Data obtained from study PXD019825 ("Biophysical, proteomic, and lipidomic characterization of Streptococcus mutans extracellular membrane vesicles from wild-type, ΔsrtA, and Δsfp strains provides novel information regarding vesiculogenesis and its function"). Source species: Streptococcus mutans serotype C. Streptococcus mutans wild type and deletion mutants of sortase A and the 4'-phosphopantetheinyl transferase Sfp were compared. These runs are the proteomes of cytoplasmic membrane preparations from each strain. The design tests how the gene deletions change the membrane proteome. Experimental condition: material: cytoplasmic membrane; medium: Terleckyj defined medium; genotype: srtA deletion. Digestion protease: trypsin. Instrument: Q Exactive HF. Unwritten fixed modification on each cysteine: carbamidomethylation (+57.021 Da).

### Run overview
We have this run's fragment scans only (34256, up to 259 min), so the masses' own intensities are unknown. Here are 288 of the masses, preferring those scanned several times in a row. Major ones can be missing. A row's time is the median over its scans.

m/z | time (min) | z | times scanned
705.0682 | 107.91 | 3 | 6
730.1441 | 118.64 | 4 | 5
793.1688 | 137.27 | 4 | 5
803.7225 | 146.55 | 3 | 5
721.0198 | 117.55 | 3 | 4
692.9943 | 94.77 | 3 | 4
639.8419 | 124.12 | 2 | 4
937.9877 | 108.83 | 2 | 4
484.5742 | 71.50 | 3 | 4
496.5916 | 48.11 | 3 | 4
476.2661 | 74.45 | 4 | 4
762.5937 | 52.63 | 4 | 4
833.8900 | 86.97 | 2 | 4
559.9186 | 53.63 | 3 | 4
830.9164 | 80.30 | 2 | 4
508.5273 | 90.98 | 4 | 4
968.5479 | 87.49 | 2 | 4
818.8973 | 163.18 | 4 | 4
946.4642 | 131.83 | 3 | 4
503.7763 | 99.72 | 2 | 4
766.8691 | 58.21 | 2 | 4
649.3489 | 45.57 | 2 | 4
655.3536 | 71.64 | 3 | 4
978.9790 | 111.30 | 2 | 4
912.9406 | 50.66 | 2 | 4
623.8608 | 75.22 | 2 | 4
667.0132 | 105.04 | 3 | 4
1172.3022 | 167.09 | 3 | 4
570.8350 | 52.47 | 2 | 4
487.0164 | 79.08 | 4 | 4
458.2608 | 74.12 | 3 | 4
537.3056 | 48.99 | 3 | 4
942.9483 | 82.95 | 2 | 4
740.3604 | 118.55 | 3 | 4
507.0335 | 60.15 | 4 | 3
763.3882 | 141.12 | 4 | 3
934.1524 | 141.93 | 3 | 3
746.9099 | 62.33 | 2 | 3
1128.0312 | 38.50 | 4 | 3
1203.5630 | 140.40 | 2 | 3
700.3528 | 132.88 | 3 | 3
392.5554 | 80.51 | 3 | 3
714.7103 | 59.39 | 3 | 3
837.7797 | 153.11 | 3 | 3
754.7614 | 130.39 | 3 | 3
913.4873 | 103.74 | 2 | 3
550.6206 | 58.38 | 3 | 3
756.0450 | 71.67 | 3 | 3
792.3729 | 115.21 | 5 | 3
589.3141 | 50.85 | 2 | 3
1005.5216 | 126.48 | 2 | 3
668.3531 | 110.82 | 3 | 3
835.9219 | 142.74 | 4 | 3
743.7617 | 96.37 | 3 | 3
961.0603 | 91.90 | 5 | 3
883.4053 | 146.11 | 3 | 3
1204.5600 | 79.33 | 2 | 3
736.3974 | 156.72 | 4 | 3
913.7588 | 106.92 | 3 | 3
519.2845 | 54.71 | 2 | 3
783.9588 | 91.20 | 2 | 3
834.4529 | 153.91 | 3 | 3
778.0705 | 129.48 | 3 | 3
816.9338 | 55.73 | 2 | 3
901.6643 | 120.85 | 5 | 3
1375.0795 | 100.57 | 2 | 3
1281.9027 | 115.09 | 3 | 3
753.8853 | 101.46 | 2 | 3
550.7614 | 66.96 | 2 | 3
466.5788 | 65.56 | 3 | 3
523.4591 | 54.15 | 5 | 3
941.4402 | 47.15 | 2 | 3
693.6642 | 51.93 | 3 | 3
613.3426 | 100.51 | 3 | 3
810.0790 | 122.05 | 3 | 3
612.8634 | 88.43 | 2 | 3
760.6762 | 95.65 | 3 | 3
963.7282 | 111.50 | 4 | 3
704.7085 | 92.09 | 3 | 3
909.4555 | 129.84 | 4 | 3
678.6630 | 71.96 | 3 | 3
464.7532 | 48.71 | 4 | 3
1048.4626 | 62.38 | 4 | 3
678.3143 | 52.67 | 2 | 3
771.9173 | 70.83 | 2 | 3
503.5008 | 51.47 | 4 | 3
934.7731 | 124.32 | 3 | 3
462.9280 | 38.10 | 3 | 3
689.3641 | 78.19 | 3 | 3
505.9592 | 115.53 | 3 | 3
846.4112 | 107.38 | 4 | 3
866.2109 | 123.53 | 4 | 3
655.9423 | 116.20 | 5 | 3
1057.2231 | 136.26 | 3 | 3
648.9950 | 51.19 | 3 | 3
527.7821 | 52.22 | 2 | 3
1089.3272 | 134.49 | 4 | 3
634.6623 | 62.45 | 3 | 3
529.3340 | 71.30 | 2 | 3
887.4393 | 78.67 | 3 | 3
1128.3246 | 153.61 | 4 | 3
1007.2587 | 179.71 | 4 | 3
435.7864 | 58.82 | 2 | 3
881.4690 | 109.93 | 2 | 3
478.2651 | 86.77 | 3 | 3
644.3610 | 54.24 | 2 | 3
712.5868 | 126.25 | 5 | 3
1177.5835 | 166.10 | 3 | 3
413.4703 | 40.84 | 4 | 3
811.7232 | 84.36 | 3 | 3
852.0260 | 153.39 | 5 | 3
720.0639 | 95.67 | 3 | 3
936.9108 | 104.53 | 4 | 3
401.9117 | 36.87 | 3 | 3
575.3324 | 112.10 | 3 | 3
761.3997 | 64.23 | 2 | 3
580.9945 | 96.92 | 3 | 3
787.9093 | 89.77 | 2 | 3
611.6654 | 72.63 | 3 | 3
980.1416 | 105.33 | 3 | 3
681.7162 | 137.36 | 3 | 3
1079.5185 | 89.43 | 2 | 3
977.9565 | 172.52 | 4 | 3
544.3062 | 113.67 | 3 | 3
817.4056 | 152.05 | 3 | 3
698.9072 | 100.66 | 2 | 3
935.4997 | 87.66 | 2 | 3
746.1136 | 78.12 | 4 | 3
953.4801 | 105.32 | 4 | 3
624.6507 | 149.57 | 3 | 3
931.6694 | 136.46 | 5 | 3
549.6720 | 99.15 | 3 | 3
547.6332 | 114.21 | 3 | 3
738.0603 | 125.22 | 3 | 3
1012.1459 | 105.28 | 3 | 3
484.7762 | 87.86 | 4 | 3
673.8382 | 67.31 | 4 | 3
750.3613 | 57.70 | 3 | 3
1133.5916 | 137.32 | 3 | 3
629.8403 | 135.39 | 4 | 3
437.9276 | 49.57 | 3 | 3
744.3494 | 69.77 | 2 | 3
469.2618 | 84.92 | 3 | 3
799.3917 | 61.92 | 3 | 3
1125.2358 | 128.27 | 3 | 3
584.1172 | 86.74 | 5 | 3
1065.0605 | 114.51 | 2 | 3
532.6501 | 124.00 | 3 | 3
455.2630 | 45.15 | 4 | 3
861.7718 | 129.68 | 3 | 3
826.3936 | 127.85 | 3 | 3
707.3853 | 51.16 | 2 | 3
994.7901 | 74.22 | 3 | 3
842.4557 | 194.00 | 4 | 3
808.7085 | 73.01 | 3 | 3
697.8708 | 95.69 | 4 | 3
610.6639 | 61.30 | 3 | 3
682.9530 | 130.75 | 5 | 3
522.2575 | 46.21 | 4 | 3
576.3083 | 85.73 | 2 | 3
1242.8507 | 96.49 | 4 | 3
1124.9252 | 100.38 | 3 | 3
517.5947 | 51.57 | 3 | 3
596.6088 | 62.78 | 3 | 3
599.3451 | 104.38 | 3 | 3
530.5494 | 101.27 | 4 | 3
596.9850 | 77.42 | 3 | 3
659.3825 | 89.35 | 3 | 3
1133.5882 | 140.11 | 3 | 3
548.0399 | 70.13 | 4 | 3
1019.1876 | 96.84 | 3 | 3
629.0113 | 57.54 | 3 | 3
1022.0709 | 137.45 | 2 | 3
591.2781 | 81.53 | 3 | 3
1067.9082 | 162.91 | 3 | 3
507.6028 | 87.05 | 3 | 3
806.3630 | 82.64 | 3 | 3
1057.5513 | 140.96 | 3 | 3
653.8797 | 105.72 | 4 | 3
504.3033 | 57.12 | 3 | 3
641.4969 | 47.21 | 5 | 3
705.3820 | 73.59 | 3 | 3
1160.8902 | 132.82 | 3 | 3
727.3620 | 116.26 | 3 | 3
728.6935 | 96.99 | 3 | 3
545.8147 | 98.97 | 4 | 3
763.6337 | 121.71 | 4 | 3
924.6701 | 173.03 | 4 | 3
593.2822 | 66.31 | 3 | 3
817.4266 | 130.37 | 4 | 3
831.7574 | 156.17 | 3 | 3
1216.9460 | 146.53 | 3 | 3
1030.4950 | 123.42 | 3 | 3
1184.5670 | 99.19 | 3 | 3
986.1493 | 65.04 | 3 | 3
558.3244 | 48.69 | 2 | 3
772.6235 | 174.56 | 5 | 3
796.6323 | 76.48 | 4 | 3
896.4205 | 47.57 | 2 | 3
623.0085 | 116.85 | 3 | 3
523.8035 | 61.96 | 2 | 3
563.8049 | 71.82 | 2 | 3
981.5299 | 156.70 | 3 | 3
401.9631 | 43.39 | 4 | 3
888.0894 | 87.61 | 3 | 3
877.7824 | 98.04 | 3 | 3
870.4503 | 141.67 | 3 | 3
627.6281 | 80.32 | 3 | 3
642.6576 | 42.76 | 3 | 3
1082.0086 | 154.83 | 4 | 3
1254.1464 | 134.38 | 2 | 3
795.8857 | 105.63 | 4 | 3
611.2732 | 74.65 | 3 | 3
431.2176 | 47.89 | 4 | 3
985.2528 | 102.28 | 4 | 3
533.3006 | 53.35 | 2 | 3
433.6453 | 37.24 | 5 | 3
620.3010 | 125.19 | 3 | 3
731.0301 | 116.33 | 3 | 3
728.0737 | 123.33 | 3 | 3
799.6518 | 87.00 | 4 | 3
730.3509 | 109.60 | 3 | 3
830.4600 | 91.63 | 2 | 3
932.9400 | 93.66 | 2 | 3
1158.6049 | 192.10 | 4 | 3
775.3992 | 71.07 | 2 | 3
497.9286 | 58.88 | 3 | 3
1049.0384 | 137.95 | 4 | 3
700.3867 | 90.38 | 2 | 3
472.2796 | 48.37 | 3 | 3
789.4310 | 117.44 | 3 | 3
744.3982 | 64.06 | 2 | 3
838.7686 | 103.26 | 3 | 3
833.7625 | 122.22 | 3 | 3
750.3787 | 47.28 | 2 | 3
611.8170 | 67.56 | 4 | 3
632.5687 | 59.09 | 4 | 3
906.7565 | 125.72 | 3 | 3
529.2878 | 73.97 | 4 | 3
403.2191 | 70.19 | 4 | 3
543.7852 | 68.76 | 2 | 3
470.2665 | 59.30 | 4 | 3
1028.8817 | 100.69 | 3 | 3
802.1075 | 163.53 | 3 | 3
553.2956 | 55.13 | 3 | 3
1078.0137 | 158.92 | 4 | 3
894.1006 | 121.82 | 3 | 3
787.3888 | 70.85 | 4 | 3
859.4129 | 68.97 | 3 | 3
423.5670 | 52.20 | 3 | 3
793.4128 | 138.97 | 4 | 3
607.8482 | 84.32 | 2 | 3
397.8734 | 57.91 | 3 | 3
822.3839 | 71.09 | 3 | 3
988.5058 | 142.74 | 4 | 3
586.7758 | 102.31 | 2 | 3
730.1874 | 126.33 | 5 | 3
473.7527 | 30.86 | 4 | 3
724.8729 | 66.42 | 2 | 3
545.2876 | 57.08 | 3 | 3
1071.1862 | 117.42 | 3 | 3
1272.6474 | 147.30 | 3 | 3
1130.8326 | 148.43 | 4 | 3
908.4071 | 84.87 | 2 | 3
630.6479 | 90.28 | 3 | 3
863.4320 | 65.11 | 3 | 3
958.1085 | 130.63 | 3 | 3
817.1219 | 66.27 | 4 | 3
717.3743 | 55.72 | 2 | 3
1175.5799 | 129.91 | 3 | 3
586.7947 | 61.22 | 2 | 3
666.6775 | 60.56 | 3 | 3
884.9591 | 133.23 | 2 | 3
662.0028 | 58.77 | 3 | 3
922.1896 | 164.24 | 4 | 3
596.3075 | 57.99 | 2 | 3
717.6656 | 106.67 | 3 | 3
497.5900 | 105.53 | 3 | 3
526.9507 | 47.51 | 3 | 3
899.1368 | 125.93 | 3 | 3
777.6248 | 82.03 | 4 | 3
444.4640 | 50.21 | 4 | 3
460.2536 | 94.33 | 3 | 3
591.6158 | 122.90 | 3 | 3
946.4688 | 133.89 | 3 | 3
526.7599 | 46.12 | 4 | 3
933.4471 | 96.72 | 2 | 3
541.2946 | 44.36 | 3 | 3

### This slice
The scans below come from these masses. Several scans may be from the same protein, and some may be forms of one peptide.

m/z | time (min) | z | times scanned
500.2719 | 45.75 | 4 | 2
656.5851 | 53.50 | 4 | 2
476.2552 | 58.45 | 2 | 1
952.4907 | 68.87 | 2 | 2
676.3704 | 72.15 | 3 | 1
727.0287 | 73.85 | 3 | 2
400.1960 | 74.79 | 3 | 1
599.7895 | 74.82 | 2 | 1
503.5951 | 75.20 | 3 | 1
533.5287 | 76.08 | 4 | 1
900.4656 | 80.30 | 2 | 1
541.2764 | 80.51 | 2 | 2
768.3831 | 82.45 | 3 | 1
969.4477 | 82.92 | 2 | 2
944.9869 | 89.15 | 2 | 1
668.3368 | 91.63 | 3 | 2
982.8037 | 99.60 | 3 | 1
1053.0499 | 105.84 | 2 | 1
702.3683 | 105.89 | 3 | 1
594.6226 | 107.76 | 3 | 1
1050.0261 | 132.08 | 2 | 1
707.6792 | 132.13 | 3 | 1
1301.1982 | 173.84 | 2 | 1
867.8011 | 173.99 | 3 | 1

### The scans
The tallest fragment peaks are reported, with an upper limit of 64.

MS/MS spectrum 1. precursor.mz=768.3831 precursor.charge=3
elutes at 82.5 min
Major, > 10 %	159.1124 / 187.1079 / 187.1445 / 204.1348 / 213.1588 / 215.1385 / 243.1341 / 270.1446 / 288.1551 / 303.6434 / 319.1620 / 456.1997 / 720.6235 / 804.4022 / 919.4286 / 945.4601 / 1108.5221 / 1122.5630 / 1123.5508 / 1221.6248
Peak labels:
- 159.1124: a2
- 187.1079: b2
- 187.1445: int TI-CO
- 204.1348: y2
- 215.1385: int TI
- 270.1446: b3-H2O
- 288.1551: b3
- 319.1620: y3
- 1122.5630: y10
- 1221.6248: y11
Putative peptide: SVTIGFDNTFVPMGFKDKN(+0.98)GK
Est. probability: 0.90

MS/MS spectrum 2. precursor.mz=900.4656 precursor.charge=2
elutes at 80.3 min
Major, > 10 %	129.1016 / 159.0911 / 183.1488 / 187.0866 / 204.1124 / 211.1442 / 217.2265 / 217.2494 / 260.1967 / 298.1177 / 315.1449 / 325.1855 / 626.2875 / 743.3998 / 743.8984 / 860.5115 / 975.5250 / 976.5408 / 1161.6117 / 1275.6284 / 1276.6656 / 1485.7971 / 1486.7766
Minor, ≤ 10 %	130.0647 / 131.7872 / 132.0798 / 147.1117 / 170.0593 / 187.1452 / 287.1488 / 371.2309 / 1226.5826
Peak labels:
- 129.1016: y1-H2O
- 147.1117: y1
- 159.0911: imm W
- 183.1488: int PI-CO
- 211.1442: int PI
- 260.1967: y2
- 287.1488: a2
- 298.1177: b2-NH3
- 315.1449: b2
- 325.1855: int PIN
- 371.2309: y3-H2O
- 743.3998: y12 2+
- 860.5115: y7
- 975.5250: y8
- 1161.6117: y9
- 1485.7971: y12
Putative peptide: WQPINWDLKETELK
Est. probability: 0.90

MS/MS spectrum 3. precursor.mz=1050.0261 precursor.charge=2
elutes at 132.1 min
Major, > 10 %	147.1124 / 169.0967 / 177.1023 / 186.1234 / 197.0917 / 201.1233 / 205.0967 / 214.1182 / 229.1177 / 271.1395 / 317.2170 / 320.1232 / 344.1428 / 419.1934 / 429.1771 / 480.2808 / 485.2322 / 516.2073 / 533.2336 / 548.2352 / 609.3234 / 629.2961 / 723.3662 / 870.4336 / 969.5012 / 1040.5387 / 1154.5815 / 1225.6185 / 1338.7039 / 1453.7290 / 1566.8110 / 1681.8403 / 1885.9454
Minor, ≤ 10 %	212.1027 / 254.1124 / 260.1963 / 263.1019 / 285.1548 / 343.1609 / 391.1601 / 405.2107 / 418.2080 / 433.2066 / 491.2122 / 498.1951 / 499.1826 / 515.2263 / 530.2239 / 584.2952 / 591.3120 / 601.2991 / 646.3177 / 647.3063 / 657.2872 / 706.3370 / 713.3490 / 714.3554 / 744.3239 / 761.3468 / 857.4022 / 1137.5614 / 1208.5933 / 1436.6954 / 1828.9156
Peak labels:
- 147.1124: y1
- 177.1023: int GF-CO
- 186.1234: a2
- 197.0917: b2-NH3
- 201.1233: int DI-CO
- 205.0967: int GF
- 214.1182: b2
- 229.1177: int DI
- 254.1124: b3-NH3
- 260.1963: y2
- 263.1019: int FD
- 271.1395: b3
- 285.1548: int NAV
- 317.2170: y3
- 320.1232: int GFD
- 344.1428: int DID
- 391.1601: int FNE
- 418.2080: b4
- 419.1934: int VGFD
- 433.2066: int GFDI
- 480.2808: y4
- 491.2122: int FDID
- 515.2263: b5-H2O
- 516.2073: b5-NH3
- 533.2336: b5
- 591.3120: y5-H2O
- 609.3234: y5
- 629.2961: b6-NH3
- 646.3177: b6
- 706.3370: y6-NH3
- 723.3662: y6
- 744.3239: b7-NH3
- 761.3468: b7
- 857.4022: b8-NH3
- 870.4336: y7
- 969.5012: y8
- 1040.5387: y9
- 1137.5614: y10-NH3
- 1154.5815: y10
- 1208.5933: y11-NH3
- 1225.6185: y11
- 1338.7039: y12
- 1436.6954: y13-NH3
- 1453.7290: y13
- 1566.8110: y14
- 1681.8403: y15
- 1828.9156: y16
- 1885.9454: y17
Putative peptide: NVGFDIDLANAVFNEYGIK
Est. probability: 0.99

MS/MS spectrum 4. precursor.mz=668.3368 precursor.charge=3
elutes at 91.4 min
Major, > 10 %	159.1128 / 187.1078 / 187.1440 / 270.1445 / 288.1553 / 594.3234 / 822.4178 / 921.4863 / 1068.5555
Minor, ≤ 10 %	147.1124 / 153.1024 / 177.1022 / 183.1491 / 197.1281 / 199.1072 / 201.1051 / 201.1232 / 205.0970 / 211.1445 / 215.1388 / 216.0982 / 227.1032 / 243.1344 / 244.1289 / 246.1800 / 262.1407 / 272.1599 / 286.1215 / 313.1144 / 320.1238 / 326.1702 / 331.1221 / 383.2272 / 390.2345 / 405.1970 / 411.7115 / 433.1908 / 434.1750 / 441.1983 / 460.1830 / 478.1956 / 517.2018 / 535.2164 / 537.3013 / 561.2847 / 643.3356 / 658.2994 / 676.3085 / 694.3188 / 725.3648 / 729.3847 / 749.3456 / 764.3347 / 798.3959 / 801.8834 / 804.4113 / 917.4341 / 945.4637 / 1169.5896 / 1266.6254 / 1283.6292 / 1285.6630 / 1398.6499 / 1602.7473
Compared with scan 1, the neutral mass is about 300.14 Da lighter. Shared peaks include scan 1's b2 and b3. Moved by the same mass: scan 1's y10 to 822.4178 (y7 here), y11 to 921.4863 (y8 here).
Peak labels:
- 147.1124: y1
- 159.1128: a2
- 177.1022: int GF-CO
- 187.1078: b2
- 187.1440: int TI-CO
- 197.1281: int VP
- 201.1232: int VT
- 205.0970: int GF
- 215.1388: int TI
- 216.0982: int NT
- 244.1289: y2-H2O
- 262.1407: y2
- 270.1445: b3-H2O
- 272.1599: int TIG
- 286.1215: int PMG
- 288.1553: b3
- 313.1144: int DNT-H2O
- 320.1238: int GFD
- 331.1221: int DNT
- 383.2272: b4-H2O
- 390.2345: y3
- 411.7115: y7 2+
- 433.1908: int PMGF
- 478.1956: int FDNT
- 537.3013: y4
- 561.2847: int PMGFK
- 594.3234: y5
- 676.3085: int PMGFKD
- 725.3648: y6
- 801.8834: y14 2+
- 804.4113: y7-H2O
- 822.4178: y7
- 917.4341: b9-H2O
- 921.4863: y8
- 1068.5555: y9
- 1169.5896: y10
- 1266.6254: y11-NH3
- 1602.7473: y14
Putative peptide: SVTIGFDNTFVPMGFKDK
Est. probability: 0.99

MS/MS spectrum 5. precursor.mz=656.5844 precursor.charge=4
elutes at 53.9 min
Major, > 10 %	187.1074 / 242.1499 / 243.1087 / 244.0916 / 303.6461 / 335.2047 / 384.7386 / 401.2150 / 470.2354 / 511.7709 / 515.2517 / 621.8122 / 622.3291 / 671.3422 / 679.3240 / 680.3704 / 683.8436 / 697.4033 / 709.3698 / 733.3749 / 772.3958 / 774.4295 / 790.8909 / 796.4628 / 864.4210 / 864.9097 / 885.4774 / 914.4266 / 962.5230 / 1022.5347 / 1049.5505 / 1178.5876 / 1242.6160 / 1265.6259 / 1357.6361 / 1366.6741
Peak labels:
- 243.1087: int GNA
- 244.0916: int NE
- 401.2150: y3
- 511.7709: y9 2+
- 515.2517: y4
- 621.8122: y11 2+
- 671.3422: y6
- 679.3240: y12 2+
- 680.3704: b7-NH3
- 697.4033: b7
- 772.3958: y7
- 796.4628: b8
- 864.9097: y16 2+
- 885.4774: y8
- 914.4266: y17 2+
- 1022.5347: y9
- 1242.6160: y11
- 1357.6361: y12
Putative peptide: VKNIGNAVVGANEDGYHLTGVNPER
Est. probability: 0.90

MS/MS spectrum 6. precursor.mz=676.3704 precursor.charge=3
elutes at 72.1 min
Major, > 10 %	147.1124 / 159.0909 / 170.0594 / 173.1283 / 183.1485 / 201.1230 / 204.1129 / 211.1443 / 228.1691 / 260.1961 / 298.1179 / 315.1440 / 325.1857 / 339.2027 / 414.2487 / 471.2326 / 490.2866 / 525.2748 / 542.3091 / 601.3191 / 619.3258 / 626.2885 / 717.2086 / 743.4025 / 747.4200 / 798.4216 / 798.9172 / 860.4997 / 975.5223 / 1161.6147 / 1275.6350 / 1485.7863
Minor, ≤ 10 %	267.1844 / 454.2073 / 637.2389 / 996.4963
Relative to scan 2, this peptide measures about 227.17 Da heavier. Recurring here: that scan's y1, y2, y7, y8, y9, y12 and y12 2+. Shifted by that mass: scan 2's b2 to 542.3091 (b4 here).
Peak labels:
- 147.1124: y1
- 159.0909: imm W
- 211.1443: b2-NH3
- 228.1691: b2
- 260.1961: y2
- 315.1440: int WQ
- 325.1857: int PIN
- 339.2027: int QPI
- 414.2487: b3
- 490.2866: y4
- 525.2748: b4-NH3
- 542.3091: b4
- 601.3191: y5-H2O
- 619.3258: y5
- 626.2885: int PINWD
- 743.4025: y12 2+
- 747.4200: y6
- 798.4216: y13-H2O 2+
- 798.9172: y13-NH3 2+
- 860.4997: y7
- 975.5223: y8
- 1161.6147: y9
- 1275.6350: y10
- 1485.7863: y12
Putative peptide: VKWQPINWDLKETELK
Est. probability: 0.99

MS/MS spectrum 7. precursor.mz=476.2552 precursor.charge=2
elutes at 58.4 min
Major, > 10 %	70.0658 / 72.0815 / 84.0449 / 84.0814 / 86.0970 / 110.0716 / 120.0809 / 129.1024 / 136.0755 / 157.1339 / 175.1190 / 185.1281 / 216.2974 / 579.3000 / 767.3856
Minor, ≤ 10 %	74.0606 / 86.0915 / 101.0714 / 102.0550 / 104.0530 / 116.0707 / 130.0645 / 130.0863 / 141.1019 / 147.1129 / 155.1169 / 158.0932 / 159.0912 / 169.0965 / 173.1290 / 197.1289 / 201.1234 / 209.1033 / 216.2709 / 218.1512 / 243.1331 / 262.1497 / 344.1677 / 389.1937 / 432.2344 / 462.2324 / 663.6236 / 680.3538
Peak labels:
- 74.0606: imm T
- 86.0970: imm L/I
- 120.0809: imm F
- 157.1339: a2
- 158.0932: y1-NH3
- 159.0912: imm W
- 173.1290: int LS-CO
- 175.1190: y1
- 185.1281: b2
- 201.1234: int LS
- 344.1677: y2-NH3
- 432.2344: y3
- 579.3000: y4
- 680.3538: y5
- 767.3856: y6
Putative peptide: ALSTFAWR
Est. probability: 0.99

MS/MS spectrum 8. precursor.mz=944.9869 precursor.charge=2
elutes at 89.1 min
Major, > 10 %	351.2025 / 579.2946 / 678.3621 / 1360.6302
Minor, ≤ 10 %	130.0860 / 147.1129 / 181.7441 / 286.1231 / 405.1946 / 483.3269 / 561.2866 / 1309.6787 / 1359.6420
Peak labels:
- 130.0860: y1-NH3
- 147.1129: y1
- 286.1231: int PMG
- 351.2025: y3
- 579.2946: y5
- 678.3621: y6
- 1309.6787: b12
- 1359.6420: y12
Putative peptide: KSVTIGFDNTFVPMGFK picked at isotope +1
Est. probability: 0.90

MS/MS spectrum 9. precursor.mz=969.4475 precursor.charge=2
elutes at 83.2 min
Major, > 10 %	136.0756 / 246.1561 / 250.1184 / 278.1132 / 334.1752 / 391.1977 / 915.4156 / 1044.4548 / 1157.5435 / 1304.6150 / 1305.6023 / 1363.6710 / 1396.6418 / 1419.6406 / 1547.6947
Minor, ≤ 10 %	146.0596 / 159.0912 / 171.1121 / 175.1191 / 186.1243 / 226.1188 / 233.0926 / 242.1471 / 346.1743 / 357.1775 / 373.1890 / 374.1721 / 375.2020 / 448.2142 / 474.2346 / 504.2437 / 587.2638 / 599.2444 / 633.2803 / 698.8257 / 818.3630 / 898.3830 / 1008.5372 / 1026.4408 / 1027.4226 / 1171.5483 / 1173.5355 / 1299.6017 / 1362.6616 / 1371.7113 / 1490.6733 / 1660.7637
Peak labels:
- 136.0756: imm Y
- 171.1121: int LG
- 175.1191: y1
- 246.1561: y2
- 250.1184: a2
- 278.1132: b2
- 334.1752: int YLG
- 357.1775: int LGAD
- 373.1890: b3-H2O
- 374.1721: b3-NH3
- 375.2020: y3
- 391.1977: b3
- 448.2142: b4
- 504.2437: y4
- 633.2803: y5
- 818.3630: y7
- 898.3830: y8-NH3
- 915.4156: y8
- 1026.4408: y9-H2O
- 1027.4226: y9-NH3
- 1044.4548: y9
- 1157.5435: y10
- 1304.6150: y11
- 1305.6023: b12
- 1419.6406: y12
- 1490.6733: y13
- 1547.6947: y14
- 1660.7637: y15
Putative peptide: NYLGADFLEPANEEEAR
Est. probability: 0.99

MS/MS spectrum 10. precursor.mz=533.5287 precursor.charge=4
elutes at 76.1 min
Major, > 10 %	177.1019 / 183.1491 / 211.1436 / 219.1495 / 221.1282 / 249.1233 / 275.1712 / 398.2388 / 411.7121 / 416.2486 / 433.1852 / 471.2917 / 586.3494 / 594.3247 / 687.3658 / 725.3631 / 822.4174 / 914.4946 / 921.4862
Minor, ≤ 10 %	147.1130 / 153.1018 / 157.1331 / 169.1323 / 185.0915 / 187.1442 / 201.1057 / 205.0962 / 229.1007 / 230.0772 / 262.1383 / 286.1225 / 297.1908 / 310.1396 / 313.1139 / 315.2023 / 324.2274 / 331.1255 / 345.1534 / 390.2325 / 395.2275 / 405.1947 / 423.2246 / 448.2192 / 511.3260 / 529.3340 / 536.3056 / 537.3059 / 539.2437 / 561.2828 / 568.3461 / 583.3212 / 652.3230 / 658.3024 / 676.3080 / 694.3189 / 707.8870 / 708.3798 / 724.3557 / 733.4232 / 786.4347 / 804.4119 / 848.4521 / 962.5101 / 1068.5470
Relative to scan 4, this peptide measures about 128.10 Da heavier. Shared peaks include that scan's y3, y4, y5, y6, y7, y7 2+, y8 and y9. Shifted by that mass: scan 4's b2 to 315.2023 (b3 here), b3 to 416.2486 (b4 here).
Peak labels:
- 147.1130: y1
- 177.1019: int GF-CO
- 201.1057: int PM-CO
- 205.0962: int GF
- 221.1282: int TF-CO
- 229.1007: int PM
- 230.0772: int DN
- 249.1233: int TF
- 262.1383: y2
- 286.1225: int PMG
- 297.1908: b3-H2O
- 313.1139: int DNT-H2O
- 315.2023: b3
- 331.1255: int DNT
- 390.2325: y3
- 398.2388: b4-H2O
- 411.7121: y7 2+
- 416.2486: b4
- 448.2192: int GFKD
- 511.3260: b5-H2O
- 529.3340: b5
- 537.3059: y4
- 561.2828: int PMGFK
- 568.3461: b6-H2O
- 586.3494: b6
- 594.3247: y5
- 676.3080: int PMGFKD
- 725.3631: y6
- 733.4232: b7
- 804.4119: y7-H2O
- 822.4174: y7
- 848.4521: b8
- 921.4862: y8
- 1068.5470: y9
Putative peptide: KSVTIGFDNTFVPMGFKDK
Est. probability: 0.99
Looks chimeric with: ETPIIMGAVTDPVGAK [z=3] - y3 275.1712, y5 471.2917, y7 687.3658, y8 786.4347, y10 914.4946

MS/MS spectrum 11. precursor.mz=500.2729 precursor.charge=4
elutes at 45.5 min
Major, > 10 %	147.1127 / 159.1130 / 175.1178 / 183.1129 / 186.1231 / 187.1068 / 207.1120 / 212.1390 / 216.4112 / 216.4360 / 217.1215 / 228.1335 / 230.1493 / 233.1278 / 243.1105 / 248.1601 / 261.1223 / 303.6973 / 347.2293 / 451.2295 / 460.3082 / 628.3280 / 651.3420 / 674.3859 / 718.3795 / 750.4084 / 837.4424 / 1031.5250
Peak labels:
- 147.1127: y1
- 159.1130: a2
- 187.1068: b2
- 230.1493: y2-H2O
- 248.1601: y2
- 347.2293: y3
- 460.3082: y4
- 718.3795: y12 2+
Putative peptide: VSFTKPYMKNDQVLVTK
Est. probability: 0.90
Looks chimeric with: LNQLGHSVTVFER [z=3] - y1 175.1178, b2 228.1335, y3 451.2295, y5 651.3420, y6 750.4084, y7 837.4424, y9 1031.5250

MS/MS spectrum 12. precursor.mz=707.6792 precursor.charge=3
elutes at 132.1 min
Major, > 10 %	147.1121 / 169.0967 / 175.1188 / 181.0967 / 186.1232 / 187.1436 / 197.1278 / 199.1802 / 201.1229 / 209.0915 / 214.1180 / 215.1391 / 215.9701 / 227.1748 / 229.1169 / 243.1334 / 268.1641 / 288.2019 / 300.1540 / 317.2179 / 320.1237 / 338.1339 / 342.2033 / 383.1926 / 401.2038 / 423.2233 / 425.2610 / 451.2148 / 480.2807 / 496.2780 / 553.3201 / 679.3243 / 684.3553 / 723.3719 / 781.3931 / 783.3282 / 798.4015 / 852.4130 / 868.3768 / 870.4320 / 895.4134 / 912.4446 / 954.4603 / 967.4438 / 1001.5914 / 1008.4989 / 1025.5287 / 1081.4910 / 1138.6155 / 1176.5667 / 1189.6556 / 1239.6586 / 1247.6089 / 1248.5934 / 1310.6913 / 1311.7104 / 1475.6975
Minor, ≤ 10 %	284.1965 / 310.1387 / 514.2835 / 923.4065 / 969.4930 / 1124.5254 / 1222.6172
Relative to scan 3, this peptide measures about 21.98 Da heavier. The peaks in common include that scan's b2, y1, y3, y4, y6, y7 and y8. Shifted by that mass: scan 3's b7 to 783.3282, y13 to 1475.6975.
Peak labels:
- 147.1121: y1
- 186.1232: a2
- 214.1180: b2
- 317.2179: y3
- 320.1237: int GFD
- 480.2807: y4
- 723.3719: y6
- 783.3282: b7
- 852.4130: y15 2+
- 870.4320: y7
- 954.4603: y17 2+
- 967.4438: b9
- 969.4930: y8
- 1081.4910: b10
- 1475.6975: y13
Putative peptide: NVGFDIDLANAVFNEYGIK plus a sodium ion in place of a proton (+21.982 Da), site not determined
Est. probability: 0.90

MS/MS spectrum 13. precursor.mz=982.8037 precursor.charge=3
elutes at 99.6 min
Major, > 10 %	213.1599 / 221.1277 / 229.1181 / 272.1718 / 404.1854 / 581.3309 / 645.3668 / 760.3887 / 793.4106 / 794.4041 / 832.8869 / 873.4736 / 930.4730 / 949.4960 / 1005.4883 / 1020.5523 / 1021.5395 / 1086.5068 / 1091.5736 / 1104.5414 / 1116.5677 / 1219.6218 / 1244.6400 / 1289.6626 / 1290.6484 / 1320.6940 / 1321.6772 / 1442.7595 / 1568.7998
Peak labels:
- 213.1599: int IV
- 229.1181: b2
- 404.1854: y3
- 645.3668: y5
- 760.3887: y6
- 873.4736: y7
- 1020.5523: y8
- 1086.5068: b10
- 1091.5736: y9
- 1219.6218: y10
- 1320.6940: y11
- 1568.7998: y13
Putative peptide: DIVKDNDASQYETFTQAFIDLKNDR
Est. probability: 0.90

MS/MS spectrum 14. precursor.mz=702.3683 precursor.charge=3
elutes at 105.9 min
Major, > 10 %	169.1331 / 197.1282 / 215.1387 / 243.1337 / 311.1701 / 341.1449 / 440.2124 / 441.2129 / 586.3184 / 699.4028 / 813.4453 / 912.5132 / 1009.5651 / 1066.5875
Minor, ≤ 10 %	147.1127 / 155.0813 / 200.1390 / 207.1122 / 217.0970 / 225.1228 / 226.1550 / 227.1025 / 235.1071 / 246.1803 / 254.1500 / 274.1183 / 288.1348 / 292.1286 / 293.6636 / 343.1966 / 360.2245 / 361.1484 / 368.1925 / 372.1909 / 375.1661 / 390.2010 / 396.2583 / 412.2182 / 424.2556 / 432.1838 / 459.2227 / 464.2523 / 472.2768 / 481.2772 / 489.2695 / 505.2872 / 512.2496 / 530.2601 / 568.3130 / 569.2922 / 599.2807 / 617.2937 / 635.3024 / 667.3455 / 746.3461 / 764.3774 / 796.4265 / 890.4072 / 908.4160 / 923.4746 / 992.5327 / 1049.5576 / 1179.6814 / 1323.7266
Peak labels:
- 147.1127: y1
- 155.0813: int GP
- 169.1331: int PV-CO
- 197.1282: int PV
- 207.1122: int FS-CO
- 215.1387: a2
- 217.0970: int FS-H2O
- 225.1228: b2-H2O
- 227.1025: int PE
- 235.1071: int FS
- 243.1337: b2
- 246.1803: y2
- 254.1500: int GPV
- 274.1183: int SFG-H2O
- 292.1286: int SFG
- 293.6636: y5 2+
- 311.1701: int PVN
- 341.1449: int PEN
- 343.1966: y3-NH3
- 360.2245: y3
- 368.1925: int GPVN
- 372.1909: b3-H2O
- 390.2010: b3
- 424.2556: int PVNL
- 440.2124: int PENV
- 459.2227: b4-H2O
- 489.2695: y4
- 505.2872: y9 2+
- 530.2601: b5-H2O
- 568.3130: y5-H2O
- 569.2922: y5-NH3
- 586.3184: y5
- 617.2937: b6-H2O
- 635.3024: b6
- 699.4028: y6
- 796.4265: y7-NH3
- 813.4453: y7
- 908.4160: b9-H2O
- 912.5132: y8
- 923.4746: y18-NH3 2+
- 992.5327: y9-NH3
- 1009.5651: y9
- 1049.5576: y10-NH3
- 1066.5875: y10
- 1179.6814: y11
- 1323.7266: y13
Putative peptide: EIFSASFGSLGPVNLPENVK
Est. probability: 0.99

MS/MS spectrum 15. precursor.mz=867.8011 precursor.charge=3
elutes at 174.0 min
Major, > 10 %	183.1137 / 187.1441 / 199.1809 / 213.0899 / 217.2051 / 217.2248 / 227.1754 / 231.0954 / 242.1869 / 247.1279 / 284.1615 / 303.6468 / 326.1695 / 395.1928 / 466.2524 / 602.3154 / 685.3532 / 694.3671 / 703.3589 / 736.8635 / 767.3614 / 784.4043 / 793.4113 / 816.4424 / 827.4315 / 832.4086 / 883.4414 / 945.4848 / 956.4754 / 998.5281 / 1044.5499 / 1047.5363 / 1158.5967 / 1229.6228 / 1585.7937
Peak labels:
- 199.1809: int LL-CO
- 227.1754: int LL
- 231.0954: int ET
- 242.1869: b2
- 247.1279: y2
- 602.3154: b6
- 685.3532: b7-H2O
- 703.3589: b7
- 736.8635: b14 2+
- 784.4043: b15-H2O 2+
- 793.4113: b15 2+
- 816.4424: b8
- 945.4848: b9
- 956.4754: b18-NH3 2+
- 1044.5499: b10
- 1158.5967: b11
- 1229.6228: b12
- 1585.7937: b15
Putative peptide: IKSTGDTIEVNAENLLETLSILID
Est. probability: 0.90

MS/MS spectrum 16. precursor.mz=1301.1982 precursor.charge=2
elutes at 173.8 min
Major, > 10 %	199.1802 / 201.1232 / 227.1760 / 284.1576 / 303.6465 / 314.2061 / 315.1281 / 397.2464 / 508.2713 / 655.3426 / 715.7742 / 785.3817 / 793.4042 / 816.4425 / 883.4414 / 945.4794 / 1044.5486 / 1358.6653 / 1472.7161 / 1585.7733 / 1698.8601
Same neutral mass as scan 15, at another charge and at about the same time. Recurring here: scan 15's b8, b9, b10, b15 and b15 2+.
Peak labels:
- 201.1232: int LS
- 314.2061: int LSI
- 315.1281: int NAE
- 793.4042: b15 2+
- 816.4425: b8
- 945.4794: b9
- 1044.5486: b10
- 1358.6653: b13
- 1472.7161: b14
- 1585.7733: b15
- 1698.8601: b16
Putative peptide: IKSTGDTIEVNAENLLETLSILID
Est. probability: 0.90

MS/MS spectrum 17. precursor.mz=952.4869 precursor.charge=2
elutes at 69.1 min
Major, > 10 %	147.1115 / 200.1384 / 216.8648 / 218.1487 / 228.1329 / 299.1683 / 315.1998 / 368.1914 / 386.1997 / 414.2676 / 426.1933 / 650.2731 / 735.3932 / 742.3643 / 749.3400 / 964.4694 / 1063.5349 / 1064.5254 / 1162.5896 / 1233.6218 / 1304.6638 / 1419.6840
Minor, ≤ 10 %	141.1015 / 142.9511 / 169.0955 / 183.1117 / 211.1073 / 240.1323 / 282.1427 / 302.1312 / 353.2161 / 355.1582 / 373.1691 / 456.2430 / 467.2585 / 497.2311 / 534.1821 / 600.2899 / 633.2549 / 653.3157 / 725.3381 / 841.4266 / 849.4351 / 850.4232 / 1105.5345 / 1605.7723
Compared with scan 10, the neutral mass is about 227.13 Da lighter. Recurring here: that scan's b3 and y1. Shifted by that mass: that scan's y9 to 841.4266 (y7 here).
Peak labels:
- 147.1115: y1
- 315.1998: b3
- 841.4266: y7
- 1063.5349: b10
Putative peptide: KSVTIGFDNTFVPM(+15.99)GFK
Est. probability: 0.60

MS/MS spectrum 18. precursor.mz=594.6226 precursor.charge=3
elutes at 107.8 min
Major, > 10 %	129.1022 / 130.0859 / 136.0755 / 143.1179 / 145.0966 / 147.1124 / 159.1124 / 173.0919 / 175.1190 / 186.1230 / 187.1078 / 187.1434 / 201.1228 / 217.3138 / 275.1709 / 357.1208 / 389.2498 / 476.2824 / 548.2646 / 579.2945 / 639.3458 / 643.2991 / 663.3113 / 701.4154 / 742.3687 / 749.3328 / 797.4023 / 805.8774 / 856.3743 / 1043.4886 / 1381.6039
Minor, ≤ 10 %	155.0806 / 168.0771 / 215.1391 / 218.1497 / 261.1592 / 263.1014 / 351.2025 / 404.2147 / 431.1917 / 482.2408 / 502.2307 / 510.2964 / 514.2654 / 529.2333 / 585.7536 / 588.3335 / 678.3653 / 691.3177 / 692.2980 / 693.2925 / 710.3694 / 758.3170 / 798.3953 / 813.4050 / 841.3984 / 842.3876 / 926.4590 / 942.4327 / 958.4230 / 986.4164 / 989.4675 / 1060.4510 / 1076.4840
Compared with scan 4, the neutral mass is about 221.14 Da lighter. Recurring here: scan 4's b2 and y1. Shifted by that mass, divided by the ion's charge: that scan's y14 to 1381.6039 (y12 here), y14 2+ to 691.3177 (y12 2+ here).
Peak labels:
- 129.1022: y1-H2O
- 130.0859: y1-NH3
- 147.1124: y1
- 159.1124: a2
- 187.1078: b2
- 351.2025: y3
- 482.2408: y4
- 579.2945: y5
- 678.3653: y6
- 691.3177: y12 2+
- 798.3953: y14 2+
- 856.3743: b8
- 1381.6039: y12
Putative peptide: SVTIGFDNTFVPMGFK, carrying a sodium ion in place of a proton (+21.982 Da) at an undetermined site
Est. probability: 0.90

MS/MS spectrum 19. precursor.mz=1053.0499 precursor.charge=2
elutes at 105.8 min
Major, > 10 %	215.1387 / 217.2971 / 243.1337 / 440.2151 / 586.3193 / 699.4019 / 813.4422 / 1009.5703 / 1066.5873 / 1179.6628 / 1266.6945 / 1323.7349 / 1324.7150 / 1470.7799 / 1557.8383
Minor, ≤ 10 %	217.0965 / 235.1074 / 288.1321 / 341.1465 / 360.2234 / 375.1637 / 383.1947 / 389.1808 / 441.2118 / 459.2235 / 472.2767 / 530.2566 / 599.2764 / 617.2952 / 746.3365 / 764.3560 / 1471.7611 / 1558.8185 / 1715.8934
The same neutral mass as scan 14, in a different charge state and at about the same time. Shared peaks include that scan's y3, y5, y6, y7, y9, y10, y11 and y13.
Peak labels:
- 215.1387: a2
- 217.0965: int FS-H2O
- 235.1074: int FS
- 243.1337: b2
- 341.1465: int PEN
- 360.2234: y3
- 440.2151: int PENV
- 459.2235: b4-H2O
- 530.2566: b5-H2O
- 586.3193: y5
- 617.2952: b6-H2O
- 699.4019: y6
- 764.3560: b7-H2O
- 813.4422: y7
- 1009.5703: y9
- 1066.5873: y10
- 1179.6628: y11
- 1266.6945: y12
- 1323.7349: y13
- 1470.7799: y14
- 1557.8383: y15
- 1715.8934: y17
Putative peptide: EIFSASFGSLGPVNLPENVK
Est. probability: 0.99

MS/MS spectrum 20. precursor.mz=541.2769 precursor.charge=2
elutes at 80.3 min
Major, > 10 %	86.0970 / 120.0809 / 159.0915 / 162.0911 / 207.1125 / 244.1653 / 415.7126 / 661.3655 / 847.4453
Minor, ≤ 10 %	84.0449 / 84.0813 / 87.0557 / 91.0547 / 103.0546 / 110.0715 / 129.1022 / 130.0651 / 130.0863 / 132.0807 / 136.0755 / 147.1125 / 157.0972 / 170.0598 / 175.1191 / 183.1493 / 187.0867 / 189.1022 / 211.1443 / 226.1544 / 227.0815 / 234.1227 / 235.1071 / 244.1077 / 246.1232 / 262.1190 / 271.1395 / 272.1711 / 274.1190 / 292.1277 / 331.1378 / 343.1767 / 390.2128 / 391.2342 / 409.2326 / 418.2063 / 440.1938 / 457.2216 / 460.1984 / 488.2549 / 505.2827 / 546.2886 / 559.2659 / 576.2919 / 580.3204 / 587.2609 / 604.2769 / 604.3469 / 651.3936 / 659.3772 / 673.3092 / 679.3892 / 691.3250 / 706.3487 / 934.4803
Peak labels:
- 84.0813: imm K-NH3
- 87.0557: imm N
- 120.0809: imm F
- 129.1022: y1-H2O
- 130.0863: y1-NH3
- 147.1125: y1
- 157.0972: int GV
- 159.0915: imm W
- 207.1125: a2
- 226.1544: y2-H2O
- 234.1227: int NF-CO
- 235.1071: b2
- 244.1077: int WG
- 244.1653: y2
- 246.1232: int SW-CO
- 262.1190: int NF
- 271.1395: int GVN
- 274.1190: int SW
- 331.1378: int SWG
- 343.1767: int WGV
- 391.2342: y3
- 415.7126: y7-NH3 2+
- 418.2063: int GVNF
- 457.2216: int WGVN
- 460.1984: b4-H2O
- 488.2549: y4-NH3
- 505.2827: y4
- 559.2659: b5-H2O
- 604.3469: y5
- 661.3655: y6
- 673.3092: b6-H2O
- 691.3250: b6
- 847.4453: y7
- 934.4803: y8
Putative peptide: FSWGVNFPK
Est. probability: 0.99

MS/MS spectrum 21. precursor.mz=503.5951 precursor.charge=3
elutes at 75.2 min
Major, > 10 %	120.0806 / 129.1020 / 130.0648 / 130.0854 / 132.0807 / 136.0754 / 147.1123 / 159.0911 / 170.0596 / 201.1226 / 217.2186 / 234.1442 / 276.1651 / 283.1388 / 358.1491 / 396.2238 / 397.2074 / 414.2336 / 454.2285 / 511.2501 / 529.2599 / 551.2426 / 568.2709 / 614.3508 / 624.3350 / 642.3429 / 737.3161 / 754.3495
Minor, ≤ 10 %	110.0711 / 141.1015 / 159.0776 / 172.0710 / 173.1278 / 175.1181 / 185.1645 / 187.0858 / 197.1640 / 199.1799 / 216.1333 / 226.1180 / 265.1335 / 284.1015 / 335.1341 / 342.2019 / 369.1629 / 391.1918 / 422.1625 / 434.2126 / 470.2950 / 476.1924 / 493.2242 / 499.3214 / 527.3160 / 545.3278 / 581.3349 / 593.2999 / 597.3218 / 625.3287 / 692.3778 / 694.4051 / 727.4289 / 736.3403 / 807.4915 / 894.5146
Peak labels:
- 129.1020: y1-H2O
- 130.0854: y1-NH3
- 136.0754: imm Y
- 147.1123: y1
- 159.0911: imm W
- 172.0710: int NG
- 216.1333: y2-H2O
- 234.1442: y2
- 265.1335: b5 2+
- 283.1388: b3-H2O
- 335.1341: int NGY
- 342.2019: int IDL
- 358.1491: int WNG
- 369.1629: y6-NH3 2+
- 396.2238: b4-H2O
- 397.2074: y3
- 414.2336: b4
- 422.1625: int NGYS
- 454.2285: y4
- 470.2950: int KIDL
- 511.2501: b5-H2O
- 529.2599: b5
- 551.2426: y5-NH3
- 568.2709: y5
- 614.3508: a6
- 624.3350: b6-H2O
- 642.3429: b6
- 736.3403: y6-H2O
- 737.3161: y6-NH3
- 754.3495: y6
Putative peptide: N(+0.98)GKIDLIWNGYSK
Est. probability: 0.95

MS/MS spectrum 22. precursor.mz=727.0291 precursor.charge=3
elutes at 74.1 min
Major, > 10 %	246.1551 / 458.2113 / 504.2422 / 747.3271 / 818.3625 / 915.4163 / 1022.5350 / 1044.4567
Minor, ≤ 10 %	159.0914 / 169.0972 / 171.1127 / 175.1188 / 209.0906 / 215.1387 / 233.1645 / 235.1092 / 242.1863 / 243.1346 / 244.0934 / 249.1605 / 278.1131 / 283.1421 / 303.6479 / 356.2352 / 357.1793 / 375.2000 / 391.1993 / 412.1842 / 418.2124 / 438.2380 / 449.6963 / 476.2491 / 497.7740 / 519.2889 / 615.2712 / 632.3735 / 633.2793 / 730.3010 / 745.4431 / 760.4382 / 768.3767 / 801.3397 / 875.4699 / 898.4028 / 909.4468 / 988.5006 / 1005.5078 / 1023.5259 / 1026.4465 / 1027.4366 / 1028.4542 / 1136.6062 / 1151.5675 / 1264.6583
Against scan 9, the neutral mass is about 241.19 Da heavier. The peaks in common include that scan's y1, y2, y3, y4, y5, y7, y8 and y9. Moved by the same mass: scan 9's b2 to 519.2889 (b4 here), b3 to 632.3735 (b5 here).
Peak labels:
- 169.0972: int PA
- 171.1127: int LG
- 175.1188: y1
- 215.1387: int LE-CO
- 242.1863: b2
- 243.1346: int LE
- 244.0934: int NE
- 246.1551: y2
- 278.1131: int NY
- 283.1421: int PAN
- 356.2352: b3
- 357.1793: int LGAD
- 375.2000: y3
- 391.1993: int NYL
- 412.1842: int EPAN
- 438.2380: b8 2+
- 449.6963: y8-NH3 2+
- 458.2113: y8 2+
- 504.2422: y4
- 519.2889: b4
- 615.2712: y5-H2O
- 632.3735: b5
- 633.2793: y5
- 730.3010: y6-NH3
- 747.3271: y6
- 760.4382: b7
- 801.3397: y7-NH3
- 818.3625: y7
- 875.4699: b8
- 898.4028: y8-NH3
- 915.4163: y8
- 1005.5078: b9-NH3
- 1022.5350: b9
- 1026.4465: y9-H2O
- 1027.4366: y9-NH3
- 1044.4567: y9
- 1264.6583: b11
Putative peptide: LKNYLGADFLEPANEEEAR
Est. probability: 0.99

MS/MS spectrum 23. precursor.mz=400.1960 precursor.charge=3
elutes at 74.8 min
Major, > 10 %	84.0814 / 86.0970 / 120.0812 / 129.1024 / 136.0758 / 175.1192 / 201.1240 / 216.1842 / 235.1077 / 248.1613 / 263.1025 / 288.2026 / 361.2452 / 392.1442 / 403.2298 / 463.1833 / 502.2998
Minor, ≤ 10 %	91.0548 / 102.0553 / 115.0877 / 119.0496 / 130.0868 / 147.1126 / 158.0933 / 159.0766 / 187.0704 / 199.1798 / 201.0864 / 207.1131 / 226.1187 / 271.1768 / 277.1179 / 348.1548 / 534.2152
Peak labels:
- 86.0970: imm L/I
- 102.0553: imm E
- 120.0812: imm F
- 136.0758: imm Y
- 158.0933: y1-NH3
- 175.1192: y1
- 201.0864: int EA
- 235.1077: a2
- 263.1025: b2
- 271.1768: y2-NH3
- 277.1179: int FE
- 288.2026: y2
- 348.1548: int FEA
- 392.1442: b3
- 403.2298: y3
- 463.1833: b4
- 502.2998: y4
- 534.2152: b5
Putative peptide: DFEAAYVDIR
Est. probability: 0.99

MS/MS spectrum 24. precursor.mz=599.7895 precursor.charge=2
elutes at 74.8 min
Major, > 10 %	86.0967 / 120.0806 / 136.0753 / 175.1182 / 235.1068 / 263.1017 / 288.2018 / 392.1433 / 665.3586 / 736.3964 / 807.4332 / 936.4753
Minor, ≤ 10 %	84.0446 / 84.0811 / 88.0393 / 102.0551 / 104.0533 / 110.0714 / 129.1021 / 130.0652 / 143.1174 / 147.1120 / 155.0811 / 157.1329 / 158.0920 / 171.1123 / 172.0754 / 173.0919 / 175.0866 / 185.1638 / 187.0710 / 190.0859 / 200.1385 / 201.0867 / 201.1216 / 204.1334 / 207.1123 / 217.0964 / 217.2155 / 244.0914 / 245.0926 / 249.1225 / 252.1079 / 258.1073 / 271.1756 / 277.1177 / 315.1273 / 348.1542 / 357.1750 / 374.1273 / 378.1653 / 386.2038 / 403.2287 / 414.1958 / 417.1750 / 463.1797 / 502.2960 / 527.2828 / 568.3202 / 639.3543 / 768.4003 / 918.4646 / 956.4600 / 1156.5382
Same neutral mass as scan 23, in a different charge state and at about the same time. Shared peaks include scan 23's b2, b3, b4, y1, y2, y3 and y4.
Peak labels:
- 84.0446: imm E-H2O
- 86.0967: imm L/I
- 88.0393: a1
- 102.0551: imm E
- 120.0806: imm F
- 136.0753: imm Y
- 158.0920: y1-NH3
- 173.0919: int EA-CO
- 175.1182: y1
- 201.0867: int EA
- 235.1068: a2
- 245.0926: b2-H2O
- 249.1225: int FE-CO
- 263.1017: b2
- 271.1756: y2-NH3
- 277.1177: int FE
- 288.2018: y2
- 348.1542: int FEA
- 378.1653: int YVD
- 386.2038: y3-NH3
- 392.1433: b3
- 403.2287: y3
- 463.1797: b4
- 502.2960: y4
- 665.3586: y5
- 736.3964: y6
- 807.4332: y7
- 918.4646: y8-H2O
- 936.4753: y8
Putative peptide: DFEAAYVDIR
Est. probability: 0.99
Looks chimeric with: LGADAVIAEGMEAGGHIGK [z=3] - y1 147.1120, b2 171.1123, y2 204.1334, b4 357.1750, b6 527.2828, y6 568.3202, y7 639.3543, y8 768.4003, y10 956.4600, y12 1156.5382

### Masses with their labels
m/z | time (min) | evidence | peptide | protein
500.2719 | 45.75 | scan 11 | VSFTKPYMKNDQVLVTK | Amino acid ABC transporter substrate-binding protein (A0AAX1K3R8)
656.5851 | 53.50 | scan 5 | VKNIGNAVVGANEDGYHLTGVNPER | proS
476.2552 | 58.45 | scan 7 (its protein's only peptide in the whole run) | ALSTFAWR | pheA (rests on one peptide)
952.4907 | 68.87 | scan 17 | KSVTIGFDNTFVPM(+15.99)GFK (uncertain) | Amino acid ABC transporter substrate-binding protein (A0AAX1K3R8), if the peptide is right
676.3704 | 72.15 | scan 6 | VKWQPINWDLKETELK | Amino acid ABC transporter substrate-binding protein (A0AAX1K3R8)
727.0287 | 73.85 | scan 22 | LKNYLGADFLEPANEEEAR | proS
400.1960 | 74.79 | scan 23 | DFEAAYVDIR | proS
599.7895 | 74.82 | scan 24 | DFEAAYVDIR | proS
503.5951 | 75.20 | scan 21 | N(+0.98)GKIDLIWNGYSK | Amino acid ABC transporter substrate-binding protein (A0AAX1K3R8)
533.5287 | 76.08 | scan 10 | KSVTIGFDNTFVPMGFKDK | Amino acid ABC transporter substrate-binding protein (A0AAX1K3R8)
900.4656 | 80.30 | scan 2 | WQPINWDLKETELK | Amino acid ABC transporter substrate-binding protein (A0AAX1K3R8)
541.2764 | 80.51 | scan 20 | FSWGVNFPK | proS
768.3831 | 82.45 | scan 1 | SVTIGFDNTFVPMGFKDKN(+0.98)GK | Amino acid ABC transporter substrate-binding protein (A0AAX1K3R8)
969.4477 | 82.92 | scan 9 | NYLGADFLEPANEEEAR | proS
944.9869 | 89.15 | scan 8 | KSVTIGFDNTFVPMGFK picked at isotope +1 | Amino acid ABC transporter substrate-binding protein (A0AAX1K3R8)
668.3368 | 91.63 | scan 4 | SVTIGFDNTFVPMGFKDK | Amino acid ABC transporter substrate-binding protein (A0AAX1K3R8)
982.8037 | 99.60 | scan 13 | DIVKDNDASQYETFTQAFIDLKNDR | Amino acid ABC transporter substrate-binding protein (A0AAX1K3R8)
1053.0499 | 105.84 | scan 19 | EIFSASFGSLGPVNLPENVK | proS
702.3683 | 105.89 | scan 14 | EIFSASFGSLGPVNLPENVK | proS
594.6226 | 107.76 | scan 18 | SVTIGFDNTFVPMGFK with a sodium ion in place of a proton (+21.982 Da) (unlocalised) | Amino acid ABC transporter substrate-binding protein (A0AAX1K3R8)
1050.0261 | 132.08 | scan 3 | NVGFDIDLANAVFNEYGIK | Amino acid ABC transporter substrate-binding protein (A0AAX1K3R8)
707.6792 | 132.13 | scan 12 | NVGFDIDLANAVFNEYGIK with a sodium ion in place of a proton (+21.982 Da) (unlocalised) | Amino acid ABC transporter substrate-binding protein (A0AAX1K3R8)
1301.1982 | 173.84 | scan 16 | IKSTGDTIEVNAENLLETLSILID | proS
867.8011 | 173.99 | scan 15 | IKSTGDTIEVNAENLLETLSILID | proS

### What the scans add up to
- Scans 1, 2, 3, 4, 6, 8, 10, 11, 12, 13, 18 and 21: 11 peptides of Amino acid ABC transporter substrate-binding protein (IGS65_002410, A0AAX1K3R8). These scans cover residues 40-109, 117-133 and 170-194 of its 277 residues. Scan 17 may belong here too.
- Scans 5, 9, 14, 15, 16, 19, 20, 22, 23 and 24: 7 peptides of Proline--tRNA ligase (proS, Q8DSJ9). These scans cover residues 343-381, 388-422, 508-516 and 593-616 of its 616 residues.